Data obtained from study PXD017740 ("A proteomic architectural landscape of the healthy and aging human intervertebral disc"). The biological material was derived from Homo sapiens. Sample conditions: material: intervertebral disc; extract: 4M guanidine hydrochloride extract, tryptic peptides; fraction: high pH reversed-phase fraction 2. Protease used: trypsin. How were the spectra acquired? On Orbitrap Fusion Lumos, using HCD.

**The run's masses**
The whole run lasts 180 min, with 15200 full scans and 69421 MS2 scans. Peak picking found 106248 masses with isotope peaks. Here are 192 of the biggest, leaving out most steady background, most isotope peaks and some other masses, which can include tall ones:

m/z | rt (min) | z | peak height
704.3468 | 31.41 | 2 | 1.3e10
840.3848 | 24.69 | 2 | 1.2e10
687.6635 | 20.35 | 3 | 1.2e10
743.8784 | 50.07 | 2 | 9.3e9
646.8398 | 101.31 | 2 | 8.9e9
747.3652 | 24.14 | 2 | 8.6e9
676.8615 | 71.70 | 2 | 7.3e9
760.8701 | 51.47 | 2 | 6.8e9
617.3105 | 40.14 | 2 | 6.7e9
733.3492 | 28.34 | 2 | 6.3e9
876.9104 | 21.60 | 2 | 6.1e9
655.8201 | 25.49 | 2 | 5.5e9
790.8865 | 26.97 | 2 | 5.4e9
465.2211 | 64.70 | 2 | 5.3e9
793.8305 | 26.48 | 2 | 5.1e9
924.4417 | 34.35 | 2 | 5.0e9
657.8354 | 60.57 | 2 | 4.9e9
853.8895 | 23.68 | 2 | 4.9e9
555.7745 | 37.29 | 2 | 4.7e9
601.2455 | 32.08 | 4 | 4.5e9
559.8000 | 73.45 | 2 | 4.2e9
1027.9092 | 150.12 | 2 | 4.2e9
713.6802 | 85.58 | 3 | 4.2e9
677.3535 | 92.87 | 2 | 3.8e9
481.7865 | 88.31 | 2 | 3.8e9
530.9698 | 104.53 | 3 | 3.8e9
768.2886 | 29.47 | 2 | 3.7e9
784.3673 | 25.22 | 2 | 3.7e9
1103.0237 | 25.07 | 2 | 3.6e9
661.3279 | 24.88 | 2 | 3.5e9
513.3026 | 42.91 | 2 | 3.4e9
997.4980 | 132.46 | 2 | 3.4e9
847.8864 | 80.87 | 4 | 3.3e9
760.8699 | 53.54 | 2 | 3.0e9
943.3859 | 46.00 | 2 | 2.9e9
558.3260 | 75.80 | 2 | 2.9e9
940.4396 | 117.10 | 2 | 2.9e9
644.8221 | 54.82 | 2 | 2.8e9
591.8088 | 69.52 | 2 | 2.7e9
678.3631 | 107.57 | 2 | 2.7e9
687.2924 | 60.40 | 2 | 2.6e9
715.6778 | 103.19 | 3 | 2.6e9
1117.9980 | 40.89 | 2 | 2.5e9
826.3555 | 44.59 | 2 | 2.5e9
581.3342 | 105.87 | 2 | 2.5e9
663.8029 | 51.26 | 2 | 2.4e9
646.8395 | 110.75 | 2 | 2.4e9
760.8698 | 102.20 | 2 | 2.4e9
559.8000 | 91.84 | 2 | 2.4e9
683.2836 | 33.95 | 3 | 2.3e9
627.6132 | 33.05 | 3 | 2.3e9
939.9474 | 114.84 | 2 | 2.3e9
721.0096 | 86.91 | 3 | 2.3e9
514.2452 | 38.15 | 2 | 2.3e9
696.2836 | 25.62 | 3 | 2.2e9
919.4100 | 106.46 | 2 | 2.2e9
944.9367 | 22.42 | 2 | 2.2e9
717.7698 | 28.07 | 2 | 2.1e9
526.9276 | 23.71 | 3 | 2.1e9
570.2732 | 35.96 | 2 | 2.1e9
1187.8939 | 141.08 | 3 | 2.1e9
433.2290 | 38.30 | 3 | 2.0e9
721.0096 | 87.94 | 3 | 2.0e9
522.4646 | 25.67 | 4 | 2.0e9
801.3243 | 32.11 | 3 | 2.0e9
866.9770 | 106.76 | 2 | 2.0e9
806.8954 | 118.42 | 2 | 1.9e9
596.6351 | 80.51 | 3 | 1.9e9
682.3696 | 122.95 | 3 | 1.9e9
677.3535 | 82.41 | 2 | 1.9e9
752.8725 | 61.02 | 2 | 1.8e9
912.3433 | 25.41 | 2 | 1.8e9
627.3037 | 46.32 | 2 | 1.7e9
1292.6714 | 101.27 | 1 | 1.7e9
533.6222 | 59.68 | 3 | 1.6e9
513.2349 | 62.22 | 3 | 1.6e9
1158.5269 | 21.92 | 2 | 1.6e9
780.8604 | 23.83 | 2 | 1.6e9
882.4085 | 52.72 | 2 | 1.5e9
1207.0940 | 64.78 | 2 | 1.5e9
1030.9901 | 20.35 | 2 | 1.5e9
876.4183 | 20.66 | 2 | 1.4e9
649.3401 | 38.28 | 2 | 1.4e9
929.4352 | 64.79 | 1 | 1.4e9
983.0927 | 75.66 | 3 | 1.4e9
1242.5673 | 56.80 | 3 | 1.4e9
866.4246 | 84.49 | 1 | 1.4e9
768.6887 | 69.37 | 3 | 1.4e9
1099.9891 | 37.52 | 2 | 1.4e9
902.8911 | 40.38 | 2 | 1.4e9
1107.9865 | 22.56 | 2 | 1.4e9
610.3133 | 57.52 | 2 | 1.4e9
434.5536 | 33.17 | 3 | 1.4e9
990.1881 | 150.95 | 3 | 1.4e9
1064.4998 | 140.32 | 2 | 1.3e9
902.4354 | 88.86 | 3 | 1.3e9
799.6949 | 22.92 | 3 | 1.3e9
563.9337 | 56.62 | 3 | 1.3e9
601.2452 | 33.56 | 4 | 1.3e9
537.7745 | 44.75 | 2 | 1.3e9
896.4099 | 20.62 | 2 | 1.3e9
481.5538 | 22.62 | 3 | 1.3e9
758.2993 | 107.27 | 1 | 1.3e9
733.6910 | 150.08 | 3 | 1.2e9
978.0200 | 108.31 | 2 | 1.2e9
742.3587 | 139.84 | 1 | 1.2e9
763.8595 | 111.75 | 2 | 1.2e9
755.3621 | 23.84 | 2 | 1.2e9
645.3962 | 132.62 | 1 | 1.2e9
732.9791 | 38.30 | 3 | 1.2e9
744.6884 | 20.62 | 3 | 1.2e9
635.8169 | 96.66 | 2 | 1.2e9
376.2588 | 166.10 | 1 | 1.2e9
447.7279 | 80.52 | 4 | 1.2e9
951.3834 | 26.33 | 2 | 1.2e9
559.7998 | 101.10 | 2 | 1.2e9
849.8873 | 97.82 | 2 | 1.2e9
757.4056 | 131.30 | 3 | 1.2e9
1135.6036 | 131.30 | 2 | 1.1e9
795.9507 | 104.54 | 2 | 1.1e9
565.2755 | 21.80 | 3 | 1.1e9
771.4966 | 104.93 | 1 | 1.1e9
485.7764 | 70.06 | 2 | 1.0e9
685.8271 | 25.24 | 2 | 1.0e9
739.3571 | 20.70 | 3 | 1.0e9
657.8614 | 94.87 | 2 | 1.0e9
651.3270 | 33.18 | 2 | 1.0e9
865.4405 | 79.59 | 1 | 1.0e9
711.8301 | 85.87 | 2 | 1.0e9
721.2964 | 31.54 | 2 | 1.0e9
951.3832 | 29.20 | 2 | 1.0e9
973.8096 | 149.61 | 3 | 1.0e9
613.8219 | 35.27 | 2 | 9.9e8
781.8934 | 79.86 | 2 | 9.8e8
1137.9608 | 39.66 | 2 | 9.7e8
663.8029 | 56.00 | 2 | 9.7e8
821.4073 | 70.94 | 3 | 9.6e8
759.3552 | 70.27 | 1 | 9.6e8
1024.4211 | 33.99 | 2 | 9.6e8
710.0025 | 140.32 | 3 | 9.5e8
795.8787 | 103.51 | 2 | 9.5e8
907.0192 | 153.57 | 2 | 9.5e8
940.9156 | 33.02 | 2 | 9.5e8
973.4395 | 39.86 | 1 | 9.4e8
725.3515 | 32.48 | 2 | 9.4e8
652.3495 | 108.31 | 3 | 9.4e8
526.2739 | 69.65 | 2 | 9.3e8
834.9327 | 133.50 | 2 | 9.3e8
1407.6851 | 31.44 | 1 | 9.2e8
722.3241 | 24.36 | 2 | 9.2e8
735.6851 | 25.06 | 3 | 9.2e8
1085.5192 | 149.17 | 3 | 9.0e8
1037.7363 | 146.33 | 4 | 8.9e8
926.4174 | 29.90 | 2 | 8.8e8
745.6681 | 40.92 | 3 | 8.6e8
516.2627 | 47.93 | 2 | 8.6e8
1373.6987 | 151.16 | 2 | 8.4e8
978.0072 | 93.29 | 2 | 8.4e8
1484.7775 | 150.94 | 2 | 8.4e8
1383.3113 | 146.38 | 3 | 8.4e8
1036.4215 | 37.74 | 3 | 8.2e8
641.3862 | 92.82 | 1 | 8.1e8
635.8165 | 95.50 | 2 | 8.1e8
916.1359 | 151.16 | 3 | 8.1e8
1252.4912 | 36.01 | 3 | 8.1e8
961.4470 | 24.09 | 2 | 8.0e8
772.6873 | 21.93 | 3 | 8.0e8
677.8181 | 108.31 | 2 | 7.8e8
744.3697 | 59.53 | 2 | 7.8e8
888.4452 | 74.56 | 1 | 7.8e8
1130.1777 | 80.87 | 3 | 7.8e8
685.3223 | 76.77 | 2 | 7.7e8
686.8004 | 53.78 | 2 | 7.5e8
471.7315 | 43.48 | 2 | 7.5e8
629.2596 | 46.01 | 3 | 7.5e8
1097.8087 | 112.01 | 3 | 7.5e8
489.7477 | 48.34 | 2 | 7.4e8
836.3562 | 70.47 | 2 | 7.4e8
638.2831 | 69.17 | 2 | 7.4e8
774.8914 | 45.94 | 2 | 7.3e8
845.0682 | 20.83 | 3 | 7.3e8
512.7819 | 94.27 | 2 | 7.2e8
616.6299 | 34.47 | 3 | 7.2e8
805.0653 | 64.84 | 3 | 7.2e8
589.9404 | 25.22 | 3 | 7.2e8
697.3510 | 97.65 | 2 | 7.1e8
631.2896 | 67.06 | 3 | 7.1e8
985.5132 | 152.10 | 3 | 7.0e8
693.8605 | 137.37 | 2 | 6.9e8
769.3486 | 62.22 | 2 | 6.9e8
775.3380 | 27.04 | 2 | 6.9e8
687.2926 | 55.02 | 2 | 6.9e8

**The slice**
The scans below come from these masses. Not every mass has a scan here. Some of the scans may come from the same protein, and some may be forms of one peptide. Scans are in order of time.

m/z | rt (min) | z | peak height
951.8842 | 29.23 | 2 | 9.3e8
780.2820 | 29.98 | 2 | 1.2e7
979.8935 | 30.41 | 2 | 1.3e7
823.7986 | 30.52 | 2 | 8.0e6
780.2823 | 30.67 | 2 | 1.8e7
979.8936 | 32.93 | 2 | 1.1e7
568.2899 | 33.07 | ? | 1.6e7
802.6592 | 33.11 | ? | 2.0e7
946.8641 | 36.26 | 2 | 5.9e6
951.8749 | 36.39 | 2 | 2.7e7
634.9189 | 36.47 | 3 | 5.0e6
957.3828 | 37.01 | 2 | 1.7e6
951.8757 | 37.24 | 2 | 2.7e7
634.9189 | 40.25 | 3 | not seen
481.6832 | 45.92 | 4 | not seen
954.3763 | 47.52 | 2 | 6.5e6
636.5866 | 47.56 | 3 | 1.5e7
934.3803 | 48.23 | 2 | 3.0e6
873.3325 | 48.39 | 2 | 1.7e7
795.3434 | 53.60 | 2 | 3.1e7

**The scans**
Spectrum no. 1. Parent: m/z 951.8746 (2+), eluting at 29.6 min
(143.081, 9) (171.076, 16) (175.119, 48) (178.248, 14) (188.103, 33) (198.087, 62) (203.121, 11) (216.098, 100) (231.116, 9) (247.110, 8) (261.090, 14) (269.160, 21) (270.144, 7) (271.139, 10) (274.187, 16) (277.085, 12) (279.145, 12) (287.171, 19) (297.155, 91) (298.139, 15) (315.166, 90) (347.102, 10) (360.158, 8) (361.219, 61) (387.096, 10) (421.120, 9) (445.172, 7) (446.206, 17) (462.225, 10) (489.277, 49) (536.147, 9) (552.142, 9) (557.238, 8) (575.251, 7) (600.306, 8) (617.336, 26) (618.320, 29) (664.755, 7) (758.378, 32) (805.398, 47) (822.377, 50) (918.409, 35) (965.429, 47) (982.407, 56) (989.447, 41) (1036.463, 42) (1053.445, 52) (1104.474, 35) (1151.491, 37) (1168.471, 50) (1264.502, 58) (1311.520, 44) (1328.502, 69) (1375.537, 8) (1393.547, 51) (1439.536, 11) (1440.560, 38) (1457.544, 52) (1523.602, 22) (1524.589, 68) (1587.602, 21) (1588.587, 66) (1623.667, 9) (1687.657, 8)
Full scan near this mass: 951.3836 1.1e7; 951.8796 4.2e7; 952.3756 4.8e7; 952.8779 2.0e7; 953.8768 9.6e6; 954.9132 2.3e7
Marked peaks: 175.12 y1 | 188.10 a2 | 198.09 b2-H2O | 203.12 int. VM-CO | 216.10 b2 | 231.12 int. VM | 261.09 int. ME | 274.19 y2 | 277.09 int. M(ox)Q(deam) | 287.17 a3 | 297.16 b3-H2O | 298.14 b3-NH3 | 315.17 b3 | 347.10 int. C(cam)DA | 360.16 int. VME | 361.22 y3 | 421.12 int. MEC(cam) | 446.21 b4 | 489.28 y4 | 536.15 int. MEC(cam)D | 557.24 b5-H2O | 575.25 b5 | 600.31 y5-H2O | 618.32 y5 | 664.76 y11++ | 758.38 y7-CH4SO | 822.38 y7 | 918.41 y8-CH4SO | 982.41 y8 | 989.45 y9-CH4SO | 1053.45 y9 | 1104.47 y10-CH4SO | 1168.47 y10 | 1264.50 y11-CH4SO | 1328.50 y11 | 1393.55 y12-CH4SO | 1439.54 y12-H2O | 1457.54 y12 | 1524.59 y13-CH4SO | 1588.59 y13 | 1687.66 y14
Proposed peptide: NTVMEC(cam)DAC(cam)GM(ox)Q(deam)QSVR (confidence 90%) / NTVMEC(cam)DAC(cam)GM(ox)QQ(deam)SVR (confidence 5%)
Too few site-determining ions to place the modification firmly.

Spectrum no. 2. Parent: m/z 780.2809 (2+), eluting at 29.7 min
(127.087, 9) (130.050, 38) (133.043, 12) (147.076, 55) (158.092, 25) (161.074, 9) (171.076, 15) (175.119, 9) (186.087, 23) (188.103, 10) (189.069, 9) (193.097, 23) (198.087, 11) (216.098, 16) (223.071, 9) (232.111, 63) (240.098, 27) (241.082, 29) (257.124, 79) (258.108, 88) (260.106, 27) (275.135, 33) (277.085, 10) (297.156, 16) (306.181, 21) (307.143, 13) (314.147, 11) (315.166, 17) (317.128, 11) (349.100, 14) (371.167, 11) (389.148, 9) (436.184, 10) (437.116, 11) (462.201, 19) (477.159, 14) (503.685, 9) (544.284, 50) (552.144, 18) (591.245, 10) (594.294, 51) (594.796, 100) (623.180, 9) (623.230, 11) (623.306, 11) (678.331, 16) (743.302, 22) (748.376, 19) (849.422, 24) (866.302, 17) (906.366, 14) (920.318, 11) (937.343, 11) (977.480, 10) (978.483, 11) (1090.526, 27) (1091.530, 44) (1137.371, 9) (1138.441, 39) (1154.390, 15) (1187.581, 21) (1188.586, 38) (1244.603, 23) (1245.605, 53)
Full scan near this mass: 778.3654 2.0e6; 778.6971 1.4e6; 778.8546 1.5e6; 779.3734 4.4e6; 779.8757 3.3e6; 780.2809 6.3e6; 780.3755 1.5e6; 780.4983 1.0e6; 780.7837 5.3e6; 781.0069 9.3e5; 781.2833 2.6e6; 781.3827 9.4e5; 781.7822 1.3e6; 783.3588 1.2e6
Compared with scan 1, the neutral mass is about 343.19 Da lighter. Shared peaks include scan 1's b2 and b3. Shifted by that mass: scan 1's y5 to 275.14 (y2 here).
Marked peaks: 130.05 y1-NH3 | 133.04 C(cam) immonium | 147.08 y1 | 188.10 a2 | 198.09 b2-H2O | 216.10 b2 | 257.12 y2-H2O | 258.11 y2-NH3 | 275.14 y2 | 297.16 b3-H2O | 315.17 b3 | 317.13 int. GMQ | 349.10 int. C(cam)GM | 389.15 y3-NH3 | 437.12 int. M(ox)EC(cam) | 462.20 b4 | 477.16 int. C(cam)GMQ | 552.14 int. M(ox)EC(cam)D | 591.25 b5 | 623.23 y5 | 866.30 b7 | 920.32 b8-NH3 | 937.34 b8 | 1137.37 b10-NH3 | 1154.39 b10
Proposed peptide: NTVM(ox)EC(cam)DAC(cam)GMQQ (confidence 99%)

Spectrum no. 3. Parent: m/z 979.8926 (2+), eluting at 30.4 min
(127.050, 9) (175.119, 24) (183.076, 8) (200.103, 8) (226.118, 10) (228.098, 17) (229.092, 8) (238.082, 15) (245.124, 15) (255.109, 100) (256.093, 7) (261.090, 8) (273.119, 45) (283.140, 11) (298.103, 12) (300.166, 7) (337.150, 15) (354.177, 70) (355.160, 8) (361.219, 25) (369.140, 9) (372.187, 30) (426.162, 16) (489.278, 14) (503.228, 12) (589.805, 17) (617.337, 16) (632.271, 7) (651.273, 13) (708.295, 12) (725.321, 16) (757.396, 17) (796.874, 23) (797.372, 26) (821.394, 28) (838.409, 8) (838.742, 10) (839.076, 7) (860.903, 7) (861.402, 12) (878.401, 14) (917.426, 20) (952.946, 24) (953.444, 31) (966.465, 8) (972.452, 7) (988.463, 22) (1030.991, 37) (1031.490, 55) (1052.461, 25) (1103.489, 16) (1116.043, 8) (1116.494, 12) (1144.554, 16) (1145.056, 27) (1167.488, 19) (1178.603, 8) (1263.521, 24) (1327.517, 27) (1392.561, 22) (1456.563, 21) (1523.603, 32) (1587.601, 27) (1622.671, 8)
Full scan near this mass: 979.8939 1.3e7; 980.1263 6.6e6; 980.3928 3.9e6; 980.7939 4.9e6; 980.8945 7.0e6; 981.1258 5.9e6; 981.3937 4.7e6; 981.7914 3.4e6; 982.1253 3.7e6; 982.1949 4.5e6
Against scan 1, this peptide measures about 56.04 Da heavier. The peaks in common include scan 1's y1, y3 and y4.
Marked peaks: 175.12 y1 | 245.12 a2 | 255.11 b2-H2O | 256.09 b2-NH3 | 261.09 int. ME | 273.12 b2 | 354.18 b3-H2O | 355.16 b3-NH3 | 361.22 y3 | 372.19 b3 | 489.28 y4 | 503.23 b4 | 617.34 y5 | 632.27 b5 | 757.40 y7-CH4SO | 821.39 y7 | 917.43 y8-CH4SO | 988.46 y9-CH4SO | 1052.46 y9 | 1103.49 y10-CH4SO | 1167.49 y10 | 1263.52 y11-CH4SO | 1327.52 y11 | 1392.56 y12-CH4SO | 1456.56 y12 | 1523.60 y13-CH4SO | 1587.60 y13 | 1622.67 y14-CH4SO
Proposed peptide: (cam)-NTVMEC(cam)DAC(cam)GM(ox)QQSVR (confidence 70%) / something unlisted (confidence 30%)

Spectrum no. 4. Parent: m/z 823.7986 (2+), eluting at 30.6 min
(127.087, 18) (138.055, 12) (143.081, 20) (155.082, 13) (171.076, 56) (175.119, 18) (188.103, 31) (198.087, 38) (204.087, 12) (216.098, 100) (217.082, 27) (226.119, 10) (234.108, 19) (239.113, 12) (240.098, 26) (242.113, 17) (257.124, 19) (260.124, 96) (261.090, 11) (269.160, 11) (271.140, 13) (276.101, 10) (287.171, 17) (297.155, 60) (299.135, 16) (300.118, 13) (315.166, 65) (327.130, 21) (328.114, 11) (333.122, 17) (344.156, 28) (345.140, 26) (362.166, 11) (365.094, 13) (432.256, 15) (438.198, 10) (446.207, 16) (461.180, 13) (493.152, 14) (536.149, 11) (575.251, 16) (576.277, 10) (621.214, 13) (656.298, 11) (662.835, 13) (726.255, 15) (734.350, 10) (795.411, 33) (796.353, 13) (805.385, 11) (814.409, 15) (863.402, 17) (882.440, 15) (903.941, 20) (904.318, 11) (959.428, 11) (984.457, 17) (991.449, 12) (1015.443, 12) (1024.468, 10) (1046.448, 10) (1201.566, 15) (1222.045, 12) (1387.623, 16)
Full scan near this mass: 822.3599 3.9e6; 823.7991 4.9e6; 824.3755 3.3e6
Relative to scan 2, the neutral mass is about 87.04 Da heavier. The peaks in common include that scan's b2 and b3. Moved by the same mass: scan 2's y1 to 234.11 (y2 here), y2 to 362.17 (y3 here).
Marked peaks: 188.10 a2 | 198.09 b2-H2O | 216.10 b2 | 217.08 y2-NH3 | 234.11 y2 | 287.17 a3 | 297.16 b3-H2O | 315.17 b3 | 333.12 int. GM(ox)Q | 344.16 y3-H2O | 345.14 y3-NH3 | 362.17 y3 | 365.09 int. C(cam)GM(ox) | 446.21 b4 | 461.18 int. GM(ox)QQ | 493.15 int. C(cam)GM(ox)Q | 536.15 int. MEC(cam)D | 575.25 b5 | 726.26 y6 | 904.32 b8-NH3
Proposed peptide: NTVMEC(cam)DAC(cam)GM(ox)QQS (confidence 99%)

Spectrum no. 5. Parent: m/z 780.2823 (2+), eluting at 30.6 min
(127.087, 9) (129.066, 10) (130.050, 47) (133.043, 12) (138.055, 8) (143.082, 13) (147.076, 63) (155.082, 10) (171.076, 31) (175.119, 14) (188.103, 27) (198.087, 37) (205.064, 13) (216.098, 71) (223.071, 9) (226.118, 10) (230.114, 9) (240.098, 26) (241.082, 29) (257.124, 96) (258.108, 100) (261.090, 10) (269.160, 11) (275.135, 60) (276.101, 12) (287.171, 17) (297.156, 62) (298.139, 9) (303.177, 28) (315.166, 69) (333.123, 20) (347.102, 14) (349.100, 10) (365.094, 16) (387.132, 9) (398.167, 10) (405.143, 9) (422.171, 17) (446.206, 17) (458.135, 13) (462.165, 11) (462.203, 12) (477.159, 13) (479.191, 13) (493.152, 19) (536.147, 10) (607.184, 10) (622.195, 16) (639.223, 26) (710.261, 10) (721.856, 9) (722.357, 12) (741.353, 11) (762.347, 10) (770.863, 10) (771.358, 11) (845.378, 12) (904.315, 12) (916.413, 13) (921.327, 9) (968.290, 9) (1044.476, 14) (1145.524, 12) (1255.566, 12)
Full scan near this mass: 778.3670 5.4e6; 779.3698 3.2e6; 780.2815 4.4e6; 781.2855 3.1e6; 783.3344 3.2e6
Same precursor as scan 2. A modification may sit on another residue here, which would move the fragments between the two sites. Shared peaks include scan 2's b2, b3, y1 and y2.
Marked peaks: 129.07 y1-H2O | 130.05 y1-NH3 | 133.04 C(cam) immonium | 147.08 y1 | 188.10 a2 | 198.09 b2-H2O | 205.06 int. GM(ox) | 216.10 b2 | 257.12 y2-H2O | 258.11 y2-NH3 | 261.09 int. ME | 275.14 y2 | 276.10 int. M(ox)Q | 287.17 a3 | 297.16 b3-H2O | 298.14 b3-NH3 | 315.17 b3 | 333.12 int. GM(ox)Q | 347.10 int. C(cam)DA | 365.09 int. C(cam)GM(ox) | 405.14 y3-NH3 | 422.17 y3 | 446.21 b4 | 462.17 y4-NH3 | 479.19 y4 | 493.15 int. C(cam)GM(ox)Q | 536.15 int. MEC(cam)D | 622.20 y5-NH3 | 639.22 y5 | 710.26 y6 | 904.32 b8-NH3 | 968.29 y8-NH3
Proposed peptide: NTVMEC(cam)DAC(cam)GM(ox)QQ (confidence 99%)

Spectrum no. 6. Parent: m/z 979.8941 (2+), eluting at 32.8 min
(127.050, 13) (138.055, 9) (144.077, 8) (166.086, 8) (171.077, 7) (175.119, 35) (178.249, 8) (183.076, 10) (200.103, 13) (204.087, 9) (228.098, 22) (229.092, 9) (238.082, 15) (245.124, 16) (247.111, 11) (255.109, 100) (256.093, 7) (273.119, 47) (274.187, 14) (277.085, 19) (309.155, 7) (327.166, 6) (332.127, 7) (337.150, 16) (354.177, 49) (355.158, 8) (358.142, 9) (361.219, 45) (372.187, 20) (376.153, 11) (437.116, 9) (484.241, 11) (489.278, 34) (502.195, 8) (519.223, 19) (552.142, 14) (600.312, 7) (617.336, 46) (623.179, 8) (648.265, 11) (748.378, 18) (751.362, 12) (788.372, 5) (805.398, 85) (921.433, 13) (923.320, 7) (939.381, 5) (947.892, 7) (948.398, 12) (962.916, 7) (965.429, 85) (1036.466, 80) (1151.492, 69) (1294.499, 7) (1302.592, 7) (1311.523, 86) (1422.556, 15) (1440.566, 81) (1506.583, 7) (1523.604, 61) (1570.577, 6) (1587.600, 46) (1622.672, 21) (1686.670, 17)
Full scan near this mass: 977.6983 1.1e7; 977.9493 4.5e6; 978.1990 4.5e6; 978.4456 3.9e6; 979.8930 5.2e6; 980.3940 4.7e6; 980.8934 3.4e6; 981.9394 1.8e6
Relative to scan 1, the neutral mass is about 56.04 Da heavier. Recurring here: that scan's y1, y2, y3 and y4.
Marked peaks: 144.08 a1 | 175.12 y1 | 245.12 a2 | 247.11 int. VM(ox) | 255.11 b2-H2O | 256.09 b2-NH3 | 273.12 b2 | 274.19 y2 | 277.09 int. M(ox)E | 354.18 b3-H2O | 355.16 b3-NH3 | 358.14 int. VM(ox)E-H2O | 361.22 y3 | 372.19 b3 | 376.15 int. VM(ox)E | 437.12 int. M(ox)EC(cam) | 489.28 y4 | 502.20 b4-NH3 | 519.22 b4 | 552.14 int. M(ox)EC(cam)D | 600.31 y5-NH3 | 617.34 y5 | 648.27 b5 | 748.38 y6 | 788.37 y7-NH3 | 805.40 y7 | 923.32 b7 | 947.89 p-CH4SO++ | 948.40 y8-NH3 | 965.43 y8 | 1036.47 y9 | 1151.49 y10 | 1294.50 y11-NH3 | 1311.52 y11 | 1422.56 y12-H2O | 1440.57 y12 | 1523.60 y13-CH4SO | 1570.58 y13-NH3 | 1587.60 y13 | 1622.67 y14-CH4SO | 1686.67 y14
Proposed peptide: (cam)-NTVM(ox)EC(cam)DAC(cam)GMQQSVR (confidence 65%) / something unlisted (confidence 35%)

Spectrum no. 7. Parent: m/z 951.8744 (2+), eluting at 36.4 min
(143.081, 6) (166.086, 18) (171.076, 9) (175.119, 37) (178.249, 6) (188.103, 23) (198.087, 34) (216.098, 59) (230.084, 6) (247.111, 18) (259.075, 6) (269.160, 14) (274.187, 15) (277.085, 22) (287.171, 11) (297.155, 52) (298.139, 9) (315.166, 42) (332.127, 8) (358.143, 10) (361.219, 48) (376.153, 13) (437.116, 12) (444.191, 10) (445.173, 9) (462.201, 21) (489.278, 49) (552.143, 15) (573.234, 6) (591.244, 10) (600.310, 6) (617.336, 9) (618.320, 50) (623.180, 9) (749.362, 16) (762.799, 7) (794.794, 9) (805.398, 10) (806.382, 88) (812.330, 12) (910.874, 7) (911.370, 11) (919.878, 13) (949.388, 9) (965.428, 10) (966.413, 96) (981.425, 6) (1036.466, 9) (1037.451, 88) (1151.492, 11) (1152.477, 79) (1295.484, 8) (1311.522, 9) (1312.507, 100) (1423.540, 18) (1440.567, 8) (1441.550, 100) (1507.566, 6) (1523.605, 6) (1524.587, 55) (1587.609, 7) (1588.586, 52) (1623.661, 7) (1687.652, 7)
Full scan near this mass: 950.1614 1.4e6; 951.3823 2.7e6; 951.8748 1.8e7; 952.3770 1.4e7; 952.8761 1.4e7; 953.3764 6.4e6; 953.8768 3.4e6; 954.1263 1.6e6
The same precursor as scan 1, but 7 min later. A modification may sit on another residue here, which would move the fragments between the two sites. Shared peaks include that scan's b3, y1, y2, y3, y4, y5, y13 and y14.
Marked peaks: 175.12 y1 | 188.10 a2 | 198.09 b2-H2O | 216.10 b2 | 247.11 int. VM(ox) | 259.08 int. M(ox)E-H2O | 274.19 y2 | 277.09 int. M(ox)E | 287.17 a3 | 297.16 b3-H2O | 298.14 b3-NH3 | 315.17 b3 | 358.14 int. VM(ox)E-H2O | 361.22 y3 | 376.15 int. VM(ox)E | 437.12 int. M(ox)EC(cam) | 444.19 b4-H2O | 445.17 b4-NH3 | 462.20 b4 | 489.28 y4 | 552.14 int. M(ox)EC(cam)D | 573.23 b5-H2O | 591.24 b5 | 600.31 y5-H2O | 618.32 y5 | 749.36 y6 | 762.80 y13-CH4SO++ | 794.79 y13++ | 806.38 y7 | 919.88 p-CH4SO++ | 949.39 y8-NH3 | 966.41 y8 | 1037.45 y9 | 1152.48 y10 | 1295.48 y11-NH3 | 1312.51 y11 | 1423.54 y12-H2O | 1441.55 y12 | 1524.59 y13-CH4SO | 1588.59 y13 | 1623.66 y14-CH4SO | 1687.65 y14
Proposed peptide: NTVM(ox)EC(cam)DAC(cam)GMQ(deam)QSVR (confidence 95%)

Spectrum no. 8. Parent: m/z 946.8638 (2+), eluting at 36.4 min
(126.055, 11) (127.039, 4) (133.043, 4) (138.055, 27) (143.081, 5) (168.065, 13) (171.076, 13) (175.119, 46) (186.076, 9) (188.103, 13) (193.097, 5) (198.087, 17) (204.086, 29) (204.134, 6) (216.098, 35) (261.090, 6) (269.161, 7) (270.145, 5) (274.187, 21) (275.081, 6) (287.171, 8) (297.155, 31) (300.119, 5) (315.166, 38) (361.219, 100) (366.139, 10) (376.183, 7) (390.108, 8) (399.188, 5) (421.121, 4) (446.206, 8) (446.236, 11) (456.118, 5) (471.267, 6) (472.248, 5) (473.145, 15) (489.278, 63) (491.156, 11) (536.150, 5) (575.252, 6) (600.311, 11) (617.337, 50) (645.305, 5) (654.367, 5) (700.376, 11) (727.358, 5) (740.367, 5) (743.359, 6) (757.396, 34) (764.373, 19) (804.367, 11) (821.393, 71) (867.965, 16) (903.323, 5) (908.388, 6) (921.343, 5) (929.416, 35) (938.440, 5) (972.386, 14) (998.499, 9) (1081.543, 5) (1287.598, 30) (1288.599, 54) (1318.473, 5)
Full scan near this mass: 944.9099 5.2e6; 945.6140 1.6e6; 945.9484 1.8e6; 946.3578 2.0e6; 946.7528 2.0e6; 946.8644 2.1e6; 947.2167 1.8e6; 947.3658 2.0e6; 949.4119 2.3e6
Compared with scan 7, the neutral mass is about 10.02 Da lighter. Recurring here: scan 7's b2, b3, y1, y2, y3 and y4.
Marked peaks: 133.04 C(cam) immonium | 175.12 y1 | 188.10 a2 | 198.09 b2-H2O | 216.10 b2 | 261.09 int. ME | 274.19 y2 | 287.17 a3 | 297.16 b3-H2O | 315.17 b3 | 361.22 y3 | 421.12 int. MEC(cam) | 446.21 b4 | 471.27 y4-H2O | 472.25 y4-NH3 | 489.28 y4 | 536.15 int. MEC(cam)D | 575.25 b5 | 600.31 y5-NH3 | 617.34 y5 | 700.38 y6-CH4SO | 757.40 y7-CH4SO | 764.37 y6 | 804.37 y7-NH3 | 821.39 y7 | 908.39 y8-CH4SO | 921.34 b8 | 972.39 y8 | 1318.47 y11
Proposed peptide: NTVMEC(cam)DAC(triox)GM(ox)QQSVR (confidence 90%)

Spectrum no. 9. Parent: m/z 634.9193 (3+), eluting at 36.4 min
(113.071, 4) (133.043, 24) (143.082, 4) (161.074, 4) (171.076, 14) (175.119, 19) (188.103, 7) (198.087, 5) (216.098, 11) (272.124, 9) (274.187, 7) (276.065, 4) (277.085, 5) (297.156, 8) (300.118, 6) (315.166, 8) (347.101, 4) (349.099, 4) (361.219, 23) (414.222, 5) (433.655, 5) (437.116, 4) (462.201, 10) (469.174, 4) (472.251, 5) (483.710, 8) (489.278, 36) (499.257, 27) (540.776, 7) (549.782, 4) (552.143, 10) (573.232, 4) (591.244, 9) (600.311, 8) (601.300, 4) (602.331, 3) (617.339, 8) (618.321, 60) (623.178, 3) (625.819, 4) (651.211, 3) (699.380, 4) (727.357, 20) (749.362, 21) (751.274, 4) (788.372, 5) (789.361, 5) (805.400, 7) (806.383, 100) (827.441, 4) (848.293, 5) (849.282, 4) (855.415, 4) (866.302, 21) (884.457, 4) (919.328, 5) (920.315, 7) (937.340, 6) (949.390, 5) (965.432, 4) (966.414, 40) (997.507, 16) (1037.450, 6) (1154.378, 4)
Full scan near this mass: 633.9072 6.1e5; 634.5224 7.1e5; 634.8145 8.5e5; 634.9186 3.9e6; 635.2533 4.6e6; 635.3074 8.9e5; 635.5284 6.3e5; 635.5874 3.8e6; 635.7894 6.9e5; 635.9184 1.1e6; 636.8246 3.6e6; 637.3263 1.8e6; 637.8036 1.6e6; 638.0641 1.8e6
Same neutral mass as scan 1, at another charge, but 7 min later. A modification may sit on another residue here, which would move the fragments between the two sites. Recurring here: scan 1's b2, b3, y1, y2, y3, y4 and y5.
Marked peaks: 133.04 C(cam) immonium | 175.12 y1 | 188.10 a2 | 198.09 b2-H2O | 216.10 b2 | 274.19 y2 | 276.07 int. C(cam)D | 277.09 int. M(ox)E | 297.16 b3-H2O | 315.17 b3 | 347.10 int. C(cam)DA | 349.10 int. C(cam)GM | 361.22 y3 | 437.12 int. M(ox)EC(cam) | 462.20 b4 | 472.25 y4-NH3 | 483.71 y8++ | 489.28 y4 | 552.14 int. M(ox)EC(cam)D | 573.23 b5-H2O | 591.24 b5 | 600.31 y5-H2O | 601.30 y5-NH3 | 618.32 y5 | 749.36 y6 | 751.27 b6 | 788.37 y7-H2O | 789.36 y7-NH3 | 806.38 y7 | 848.29 b7-H2O | 849.28 b7-NH3 | 866.30 b7 | 919.33 b8-H2O | 920.32 b8-NH3 | 937.34 b8 | 949.39 y8-NH3 | 966.41 y8 | 1037.45 y9
Proposed peptide: NTVM(ox)EC(cam)DAC(cam)GMQ(deam)QSVR (confidence 98%)

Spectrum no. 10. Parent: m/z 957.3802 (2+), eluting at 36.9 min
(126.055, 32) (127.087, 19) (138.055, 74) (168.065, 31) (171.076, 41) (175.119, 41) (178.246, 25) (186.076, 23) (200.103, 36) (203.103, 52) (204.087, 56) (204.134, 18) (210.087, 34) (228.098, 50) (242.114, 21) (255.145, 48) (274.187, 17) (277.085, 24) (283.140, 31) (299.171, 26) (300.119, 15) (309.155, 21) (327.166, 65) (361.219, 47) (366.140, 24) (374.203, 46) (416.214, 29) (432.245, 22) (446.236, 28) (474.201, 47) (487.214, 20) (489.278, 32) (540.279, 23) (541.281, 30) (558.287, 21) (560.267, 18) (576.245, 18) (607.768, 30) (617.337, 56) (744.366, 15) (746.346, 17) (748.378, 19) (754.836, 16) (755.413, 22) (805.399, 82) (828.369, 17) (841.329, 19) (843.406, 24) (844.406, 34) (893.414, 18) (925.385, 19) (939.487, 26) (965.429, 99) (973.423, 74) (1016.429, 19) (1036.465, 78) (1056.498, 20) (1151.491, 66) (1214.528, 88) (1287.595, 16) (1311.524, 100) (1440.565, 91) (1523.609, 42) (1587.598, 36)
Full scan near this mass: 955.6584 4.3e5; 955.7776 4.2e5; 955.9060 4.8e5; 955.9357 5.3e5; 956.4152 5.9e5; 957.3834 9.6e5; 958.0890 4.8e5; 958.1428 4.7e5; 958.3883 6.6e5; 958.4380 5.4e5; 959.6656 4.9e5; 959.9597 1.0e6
Relative to scan 9, this peptide measures about 11.01 Da heavier. Recurring here: scan 9's y1, y2, y3 and y4.
Marked peaks: 175.12 y1 | 274.19 y2 | 361.22 y3 | 474.20 b4 | 489.28 y4 | 576.25 y10++ | 617.34 y5 | 748.38 y6 | 805.40 y7 | 965.43 y8 | 1036.47 y9 | 1151.49 y10 | 1311.52 y11 | 1440.57 y12
Proposed peptide: (fo)-NTVMEC(cam)DAC(cam)GMQQSVR (confidence 60%) / NT(fo)VMEC(cam)DAC(cam)GMQQSVR (confidence 5%) / something unlisted (confidence 35%)
Too few site-determining ions to place the modification firmly.

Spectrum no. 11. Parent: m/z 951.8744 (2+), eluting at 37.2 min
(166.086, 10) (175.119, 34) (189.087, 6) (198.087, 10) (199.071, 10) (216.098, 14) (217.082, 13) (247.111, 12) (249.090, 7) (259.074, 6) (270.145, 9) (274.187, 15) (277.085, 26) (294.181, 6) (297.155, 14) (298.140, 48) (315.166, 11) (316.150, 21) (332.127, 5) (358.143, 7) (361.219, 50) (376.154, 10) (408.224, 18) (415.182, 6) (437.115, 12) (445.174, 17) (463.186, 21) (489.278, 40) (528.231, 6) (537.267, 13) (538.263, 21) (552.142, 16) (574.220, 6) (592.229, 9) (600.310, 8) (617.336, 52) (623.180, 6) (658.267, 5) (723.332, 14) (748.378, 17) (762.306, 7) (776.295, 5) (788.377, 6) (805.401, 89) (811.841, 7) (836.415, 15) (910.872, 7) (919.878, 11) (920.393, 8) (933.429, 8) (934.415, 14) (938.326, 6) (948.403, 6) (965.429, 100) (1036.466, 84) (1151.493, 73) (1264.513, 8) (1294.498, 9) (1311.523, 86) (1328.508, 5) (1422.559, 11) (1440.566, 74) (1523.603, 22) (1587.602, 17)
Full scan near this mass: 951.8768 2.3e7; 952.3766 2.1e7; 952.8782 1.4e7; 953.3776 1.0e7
The same precursor as scan 7. A modification may sit on another residue here, which would move the fragments between the two sites. The peaks in common include scan 7's y1, y2, y3 and y4.
Marked peaks: 175.12 y1 | 189.09 a2 | 198.09 int. QS-H2O | 199.07 b2-H2O | 216.10 int. QS | 217.08 b2 | 247.11 int. VM(ox) | 249.09 int. M(ox)E-CO | 259.07 int. M(ox)E-H2O | 274.19 y2 | 277.09 int. M(ox)E | 297.16 int. QSV-H2O | 298.14 b3-H2O | 315.17 int. QSV | 316.15 b3 | 358.14 int. VM(ox)E-H2O | 361.22 y3 | 376.15 int. VM(ox)E | 437.12 int. M(ox)EC(cam) | 445.17 b4-H2O | 463.19 b4 | 489.28 y4 | 528.23 b5-CH4SO | 552.14 int. M(ox)EC(cam)D | 574.22 b5-H2O | 592.23 b5 | 600.31 y5-NH3 | 617.34 y5 | 748.38 y6 | 788.38 y7-NH3 | 805.40 y7 | 919.88 p-CH4SO++ | 938.33 b8 | 948.40 y8-NH3 | 965.43 y8 | 1036.47 y9 | 1151.49 y10 | 1294.50 y11-NH3 | 1311.52 y11 | 1422.56 y12-H2O | 1440.57 y12 | 1523.60 y13-CH4SO | 1587.60 y13
Proposed peptide: N(deam)TVM(ox)EC(cam)DAC(cam)GMQQSVR (confidence 98%)

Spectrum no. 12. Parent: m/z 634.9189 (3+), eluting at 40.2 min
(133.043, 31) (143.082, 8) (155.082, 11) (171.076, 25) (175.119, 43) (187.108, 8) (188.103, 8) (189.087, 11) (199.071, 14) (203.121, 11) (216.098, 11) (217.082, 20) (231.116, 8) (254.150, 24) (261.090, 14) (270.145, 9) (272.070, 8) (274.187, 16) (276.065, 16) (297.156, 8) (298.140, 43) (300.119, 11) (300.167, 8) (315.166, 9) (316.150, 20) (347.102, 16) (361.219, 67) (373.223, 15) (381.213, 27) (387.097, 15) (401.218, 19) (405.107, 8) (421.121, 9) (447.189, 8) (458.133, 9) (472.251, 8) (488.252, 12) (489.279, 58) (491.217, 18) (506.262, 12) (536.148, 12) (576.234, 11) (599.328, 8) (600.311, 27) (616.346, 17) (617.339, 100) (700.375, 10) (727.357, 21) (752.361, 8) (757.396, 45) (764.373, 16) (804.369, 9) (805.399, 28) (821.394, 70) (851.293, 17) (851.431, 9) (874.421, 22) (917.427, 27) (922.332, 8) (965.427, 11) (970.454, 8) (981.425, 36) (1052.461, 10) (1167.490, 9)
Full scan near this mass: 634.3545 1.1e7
The same neutral mass as scan 1, in a different charge state, but 11 min later. A modification may sit on another residue here, which would move the fragments between the two sites. Shared peaks include scan 1's y1, y2, y3 and y4.
Marked peaks: 133.04 C(cam) immonium | 175.12 y1 | 187.11 int. SV | 188.10 int. QS-CO | 189.09 a2 | 199.07 b2-H2O | 203.12 int. VM-CO | 216.10 int. QS | 217.08 b2 | 231.12 int. VM | 261.09 int. ME | 274.19 y2 | 276.07 int. C(cam)D | 297.16 int. QSV-H2O | 298.14 b3-H2O | 300.17 y5-H2O++ | 315.17 int. QSV | 316.15 b3 | 347.10 int. C(cam)DA | 361.22 y3 | 387.10 int. EC(cam)D-H2O | 405.11 int. EC(cam)D | 421.12 int. MEC(cam) | 447.19 b4 | 472.25 y4-NH3 | 489.28 y4 | 491.22 y8++ | 536.15 int. MEC(cam)D | 576.23 b5 | 599.33 y5-H2O | 600.31 y5-NH3 | 617.34 y5 | 700.38 y6-CH4SO | 757.40 y7-CH4SO | 764.37 y6 | 804.37 y7-NH3 | 821.39 y7 | 851.29 b7 | 917.43 y8-CH4SO | 922.33 b8 | 981.43 y8 | 1052.46 y9 | 1167.49 y10
Proposed peptide: N(deam)TVMEC(cam)DAC(cam)GM(ox)QQSVR (confidence 98%)

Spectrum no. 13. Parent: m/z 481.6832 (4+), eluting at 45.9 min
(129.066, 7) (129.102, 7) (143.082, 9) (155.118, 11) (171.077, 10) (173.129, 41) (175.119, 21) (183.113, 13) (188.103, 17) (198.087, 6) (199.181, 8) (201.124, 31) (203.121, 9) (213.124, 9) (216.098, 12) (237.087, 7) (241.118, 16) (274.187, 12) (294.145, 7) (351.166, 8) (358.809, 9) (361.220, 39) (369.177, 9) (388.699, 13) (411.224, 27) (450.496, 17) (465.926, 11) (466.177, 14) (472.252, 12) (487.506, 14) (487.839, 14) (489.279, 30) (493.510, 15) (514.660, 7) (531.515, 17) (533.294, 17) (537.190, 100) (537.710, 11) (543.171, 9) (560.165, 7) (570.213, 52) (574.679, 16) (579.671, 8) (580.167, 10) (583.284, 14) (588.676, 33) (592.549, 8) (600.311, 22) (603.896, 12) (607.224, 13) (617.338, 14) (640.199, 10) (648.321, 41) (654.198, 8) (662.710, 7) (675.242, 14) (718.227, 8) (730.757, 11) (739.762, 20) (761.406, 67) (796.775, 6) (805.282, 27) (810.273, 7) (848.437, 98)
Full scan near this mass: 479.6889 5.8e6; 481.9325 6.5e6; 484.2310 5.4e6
Against scan 9, this peptide measures about 20.97 Da heavier. Recurring here: scan 9's b2, y1, y2, y3 and y4.
Marked peaks: 175.12 y1 | 188.10 a2 | 198.09 b2-H2O | 216.10 b2 | 274.19 y2 | 361.22 y3 | 472.25 y4-NH3 | 489.28 y4 | 600.31 y5-NH3 | 617.34 y5 | 675.24 y11++ | 730.76 y12-H2O++ | 739.76 y12++ | 796.78 y13-NH3++ | 805.28 y13++
Proposed peptide: NTVMEC(cam)DAC(cam)GMQQSVR plus a calcium ion in place of two protons (+37.947 Da), site not determined (confidence 90%)

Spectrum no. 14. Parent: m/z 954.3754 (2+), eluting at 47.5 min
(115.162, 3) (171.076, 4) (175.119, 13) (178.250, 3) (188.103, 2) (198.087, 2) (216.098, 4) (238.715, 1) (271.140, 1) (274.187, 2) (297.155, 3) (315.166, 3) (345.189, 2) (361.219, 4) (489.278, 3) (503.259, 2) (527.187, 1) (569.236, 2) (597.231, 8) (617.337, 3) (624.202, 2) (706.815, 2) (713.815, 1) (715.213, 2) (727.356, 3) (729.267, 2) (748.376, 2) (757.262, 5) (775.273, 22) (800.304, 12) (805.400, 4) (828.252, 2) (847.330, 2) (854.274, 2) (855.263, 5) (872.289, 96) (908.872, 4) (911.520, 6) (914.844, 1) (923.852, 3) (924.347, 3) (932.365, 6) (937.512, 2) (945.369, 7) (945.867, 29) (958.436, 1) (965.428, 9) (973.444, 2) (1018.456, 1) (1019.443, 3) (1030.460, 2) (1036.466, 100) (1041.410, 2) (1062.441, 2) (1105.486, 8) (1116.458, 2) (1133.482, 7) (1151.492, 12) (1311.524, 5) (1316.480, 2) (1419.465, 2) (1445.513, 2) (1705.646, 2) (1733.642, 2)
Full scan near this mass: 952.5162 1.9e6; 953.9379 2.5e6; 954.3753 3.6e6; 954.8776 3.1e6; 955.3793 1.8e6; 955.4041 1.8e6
Relative to scan 13, this peptide measures about 15.97 Da lighter. Recurring here: scan 13's b2, y1, y2, y3, y4 and y5.
Marked peaks: 175.12 y1 | 188.10 a2 | 198.09 b2-H2O | 216.10 b2 | 274.19 y2 | 297.16 b3-H2O | 315.17 b3 | 361.22 y3 | 489.28 y4 | 569.24 a5 | 597.23 b5 | 617.34 y5 | 729.27 a6 | 748.38 y6 | 757.26 b6 | 805.40 y7 | 854.27 b7-H2O | 855.26 b7-NH3 | 872.29 b7 | 945.37 p-H2O++ | 945.87 p-NH3++ | 965.43 y8 | 1018.46 y9-H2O | 1019.44 y9-NH3 | 1036.47 y9 | 1133.48 y10-H2O | 1151.49 y10 | 1311.52 y11 | 1419.47 b12 | 1445.51 y12-NH3 | 1705.65 a15 | 1733.64 b15
Proposed peptide: NTVMEC(cam)DAC(cam)GMQQSVR with a sodium ion in place of a proton (+21.982 Da) (unlocalised) (confidence 90%)

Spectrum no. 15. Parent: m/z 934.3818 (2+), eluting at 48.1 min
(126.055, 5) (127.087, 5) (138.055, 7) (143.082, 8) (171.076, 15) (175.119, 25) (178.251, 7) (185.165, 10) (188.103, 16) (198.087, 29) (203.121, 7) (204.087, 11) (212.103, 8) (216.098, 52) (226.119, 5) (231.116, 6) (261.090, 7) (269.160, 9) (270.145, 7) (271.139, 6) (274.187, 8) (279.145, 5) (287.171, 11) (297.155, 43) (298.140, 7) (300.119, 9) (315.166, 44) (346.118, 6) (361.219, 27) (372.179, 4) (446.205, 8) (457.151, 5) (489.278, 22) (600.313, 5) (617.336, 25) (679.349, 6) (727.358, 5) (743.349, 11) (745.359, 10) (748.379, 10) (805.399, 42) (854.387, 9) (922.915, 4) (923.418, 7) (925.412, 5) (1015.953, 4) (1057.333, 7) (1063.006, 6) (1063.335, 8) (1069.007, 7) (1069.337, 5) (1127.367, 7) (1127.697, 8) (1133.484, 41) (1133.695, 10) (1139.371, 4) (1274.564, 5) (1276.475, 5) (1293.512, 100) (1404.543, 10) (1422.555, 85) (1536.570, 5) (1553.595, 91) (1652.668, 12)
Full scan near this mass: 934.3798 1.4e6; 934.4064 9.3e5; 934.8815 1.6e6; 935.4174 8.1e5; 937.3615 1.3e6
Compared with scan 14, the neutral mass is about 39.99 Da lighter. Shared peaks include scan 14's b3, y1, y2, y3, y4, y5, y6 and y7.
Marked peaks: 175.12 y1 | 188.10 a2 | 198.09 b2-H2O | 203.12 int. VM-CO | 216.10 b2 | 231.12 int. VM | 261.09 int. ME | 274.19 y2 | 287.17 a3 | 297.16 b3-H2O | 298.14 b3-NH3 | 315.17 b3 | 361.22 y3 | 446.21 b4 | 489.28 y4 | 600.31 y5-NH3 | 617.34 y5 | 748.38 y6 | 805.40 y7 | 1133.48 y10 | 1276.48 y11-NH3 | 1293.51 y11 | 1404.54 y12-H2O | 1422.56 y12 | 1536.57 y13-NH3 | 1553.60 y13 | 1652.67 y14
Proposed peptide: NTVMEC(cam)D(-h2o)AC(cam)GMQQSVR (confidence 90%)

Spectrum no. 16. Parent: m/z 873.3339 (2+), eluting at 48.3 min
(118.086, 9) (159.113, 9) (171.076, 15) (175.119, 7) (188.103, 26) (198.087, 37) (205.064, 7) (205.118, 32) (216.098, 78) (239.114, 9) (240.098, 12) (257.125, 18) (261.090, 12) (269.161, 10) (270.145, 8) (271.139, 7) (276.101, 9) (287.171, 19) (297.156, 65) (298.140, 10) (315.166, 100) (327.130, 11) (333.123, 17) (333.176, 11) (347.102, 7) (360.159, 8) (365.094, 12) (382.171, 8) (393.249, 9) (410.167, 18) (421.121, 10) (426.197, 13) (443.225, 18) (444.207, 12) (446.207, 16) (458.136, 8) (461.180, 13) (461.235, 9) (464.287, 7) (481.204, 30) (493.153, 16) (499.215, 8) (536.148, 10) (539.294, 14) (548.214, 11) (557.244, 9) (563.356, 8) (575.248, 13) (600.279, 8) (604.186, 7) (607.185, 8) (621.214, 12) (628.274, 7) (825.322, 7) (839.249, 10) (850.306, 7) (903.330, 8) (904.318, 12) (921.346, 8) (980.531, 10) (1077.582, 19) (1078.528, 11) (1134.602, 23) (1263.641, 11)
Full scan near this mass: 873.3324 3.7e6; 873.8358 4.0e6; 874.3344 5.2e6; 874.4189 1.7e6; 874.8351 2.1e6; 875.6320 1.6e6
Against scan 4, the neutral mass is about 99.07 Da heavier. Shared peaks include that scan's b2, b3, b4 and b5. Moved by the same mass: scan 4's y2 to 333.18 (y3 here), y3 to 461.24 (y4 here), y6 to 825.32 (y7 here).
Marked peaks: 118.09 y1 | 188.10 a2 | 198.09 b2-H2O | 205.06 int. GM(ox) | 205.12 y2 | 216.10 b2 | 257.13 int. QQ | 261.09 int. ME | 276.10 int. M(ox)Q | 287.17 a3 | 297.16 b3-H2O | 298.14 b3-NH3 | 315.17 b3 | 333.12 int. GM(ox)Q | 333.18 y3 | 347.10 int. C(cam)DA | 360.16 int. VME | 365.09 int. C(cam)GM(ox) | 421.12 int. MEC(cam) | 443.23 y4-H2O | 444.21 y4-NH3 | 446.21 b4 | 461.18 int. GM(ox)QQ | 461.24 y4 | 493.15 int. C(cam)GM(ox)Q | 536.15 int. MEC(cam)D | 557.24 b5-H2O | 575.25 b5 | 825.32 y7 | 850.31 b7 | 903.33 b8-H2O | 904.32 b8-NH3 | 921.35 b8
Proposed peptide: NTVMEC(cam)DAC(cam)GM(ox)QQSV (confidence 99%)

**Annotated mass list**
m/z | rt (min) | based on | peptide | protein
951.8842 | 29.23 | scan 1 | NTVMEC(cam)DAC(cam)GM(ox)Q(deam)QSVR (site uncertain) | COMP
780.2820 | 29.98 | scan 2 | NTVM(ox)EC(cam)DAC(cam)GMQQ | COMP
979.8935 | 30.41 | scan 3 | (cam)-NTVMEC(cam)DAC(cam)GM(ox)QQSVR (uncertain) | COMP, if the peptide is right
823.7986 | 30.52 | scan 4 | NTVMEC(cam)DAC(cam)GM(ox)QQS | COMP
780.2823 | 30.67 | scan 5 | NTVMEC(cam)DAC(cam)GM(ox)QQ | COMP
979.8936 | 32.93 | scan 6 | (cam)-NTVM(ox)EC(cam)DAC(cam)GMQQSVR (uncertain) | COMP, if the peptide is right
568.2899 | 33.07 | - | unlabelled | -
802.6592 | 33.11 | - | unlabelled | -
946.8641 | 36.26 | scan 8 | NTVMEC(cam)DAC(triox)GM(ox)QQSVR | COMP
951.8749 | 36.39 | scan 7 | NTVM(ox)EC(cam)DAC(cam)GMQ(deam)QSVR | COMP
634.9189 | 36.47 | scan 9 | NTVM(ox)EC(cam)DAC(cam)GMQ(deam)QSVR | COMP
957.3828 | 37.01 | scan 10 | (fo)-NTVMEC(cam)DAC(cam)GMQQSVR (uncertain) | COMP, if the peptide is right
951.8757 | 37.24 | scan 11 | N(deam)TVM(ox)EC(cam)DAC(cam)GMQQSVR | COMP
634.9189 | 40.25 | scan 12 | N(deam)TVMEC(cam)DAC(cam)GM(ox)QQSVR | COMP
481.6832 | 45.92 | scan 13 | NTVMEC(cam)DAC(cam)GMQQSVR, carrying a calcium ion in place of two protons (+37.947 Da) at an undetermined site | COMP
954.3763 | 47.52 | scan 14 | NTVMEC(cam)DAC(cam)GMQQSVR with a sodium ion in place of a proton (+21.982 Da); the site is not settled | COMP
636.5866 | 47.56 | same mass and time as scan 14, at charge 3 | NTVMEC(cam)DAC(cam)GMQQSVR, carrying a sodium ion in place of a proton (+21.982 Da) at an undetermined site | COMP
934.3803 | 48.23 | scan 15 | NTVMEC(cam)D(-h2o)AC(cam)GMQQSVR | COMP
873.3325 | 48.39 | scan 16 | NTVMEC(cam)DAC(cam)GM(ox)QQSV | COMP
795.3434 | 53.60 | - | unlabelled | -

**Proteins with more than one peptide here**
- Scans 1, 2, 4, 5, 7, 8, 9, 11, 12, 13, 14, 15 and 16: 4 peptides of Cartilage oligomeric matrix protein (COMP, P49747). These scans cover residues 64-79 of its 757 residues. Scans 3, 6 and 10 may belong here too.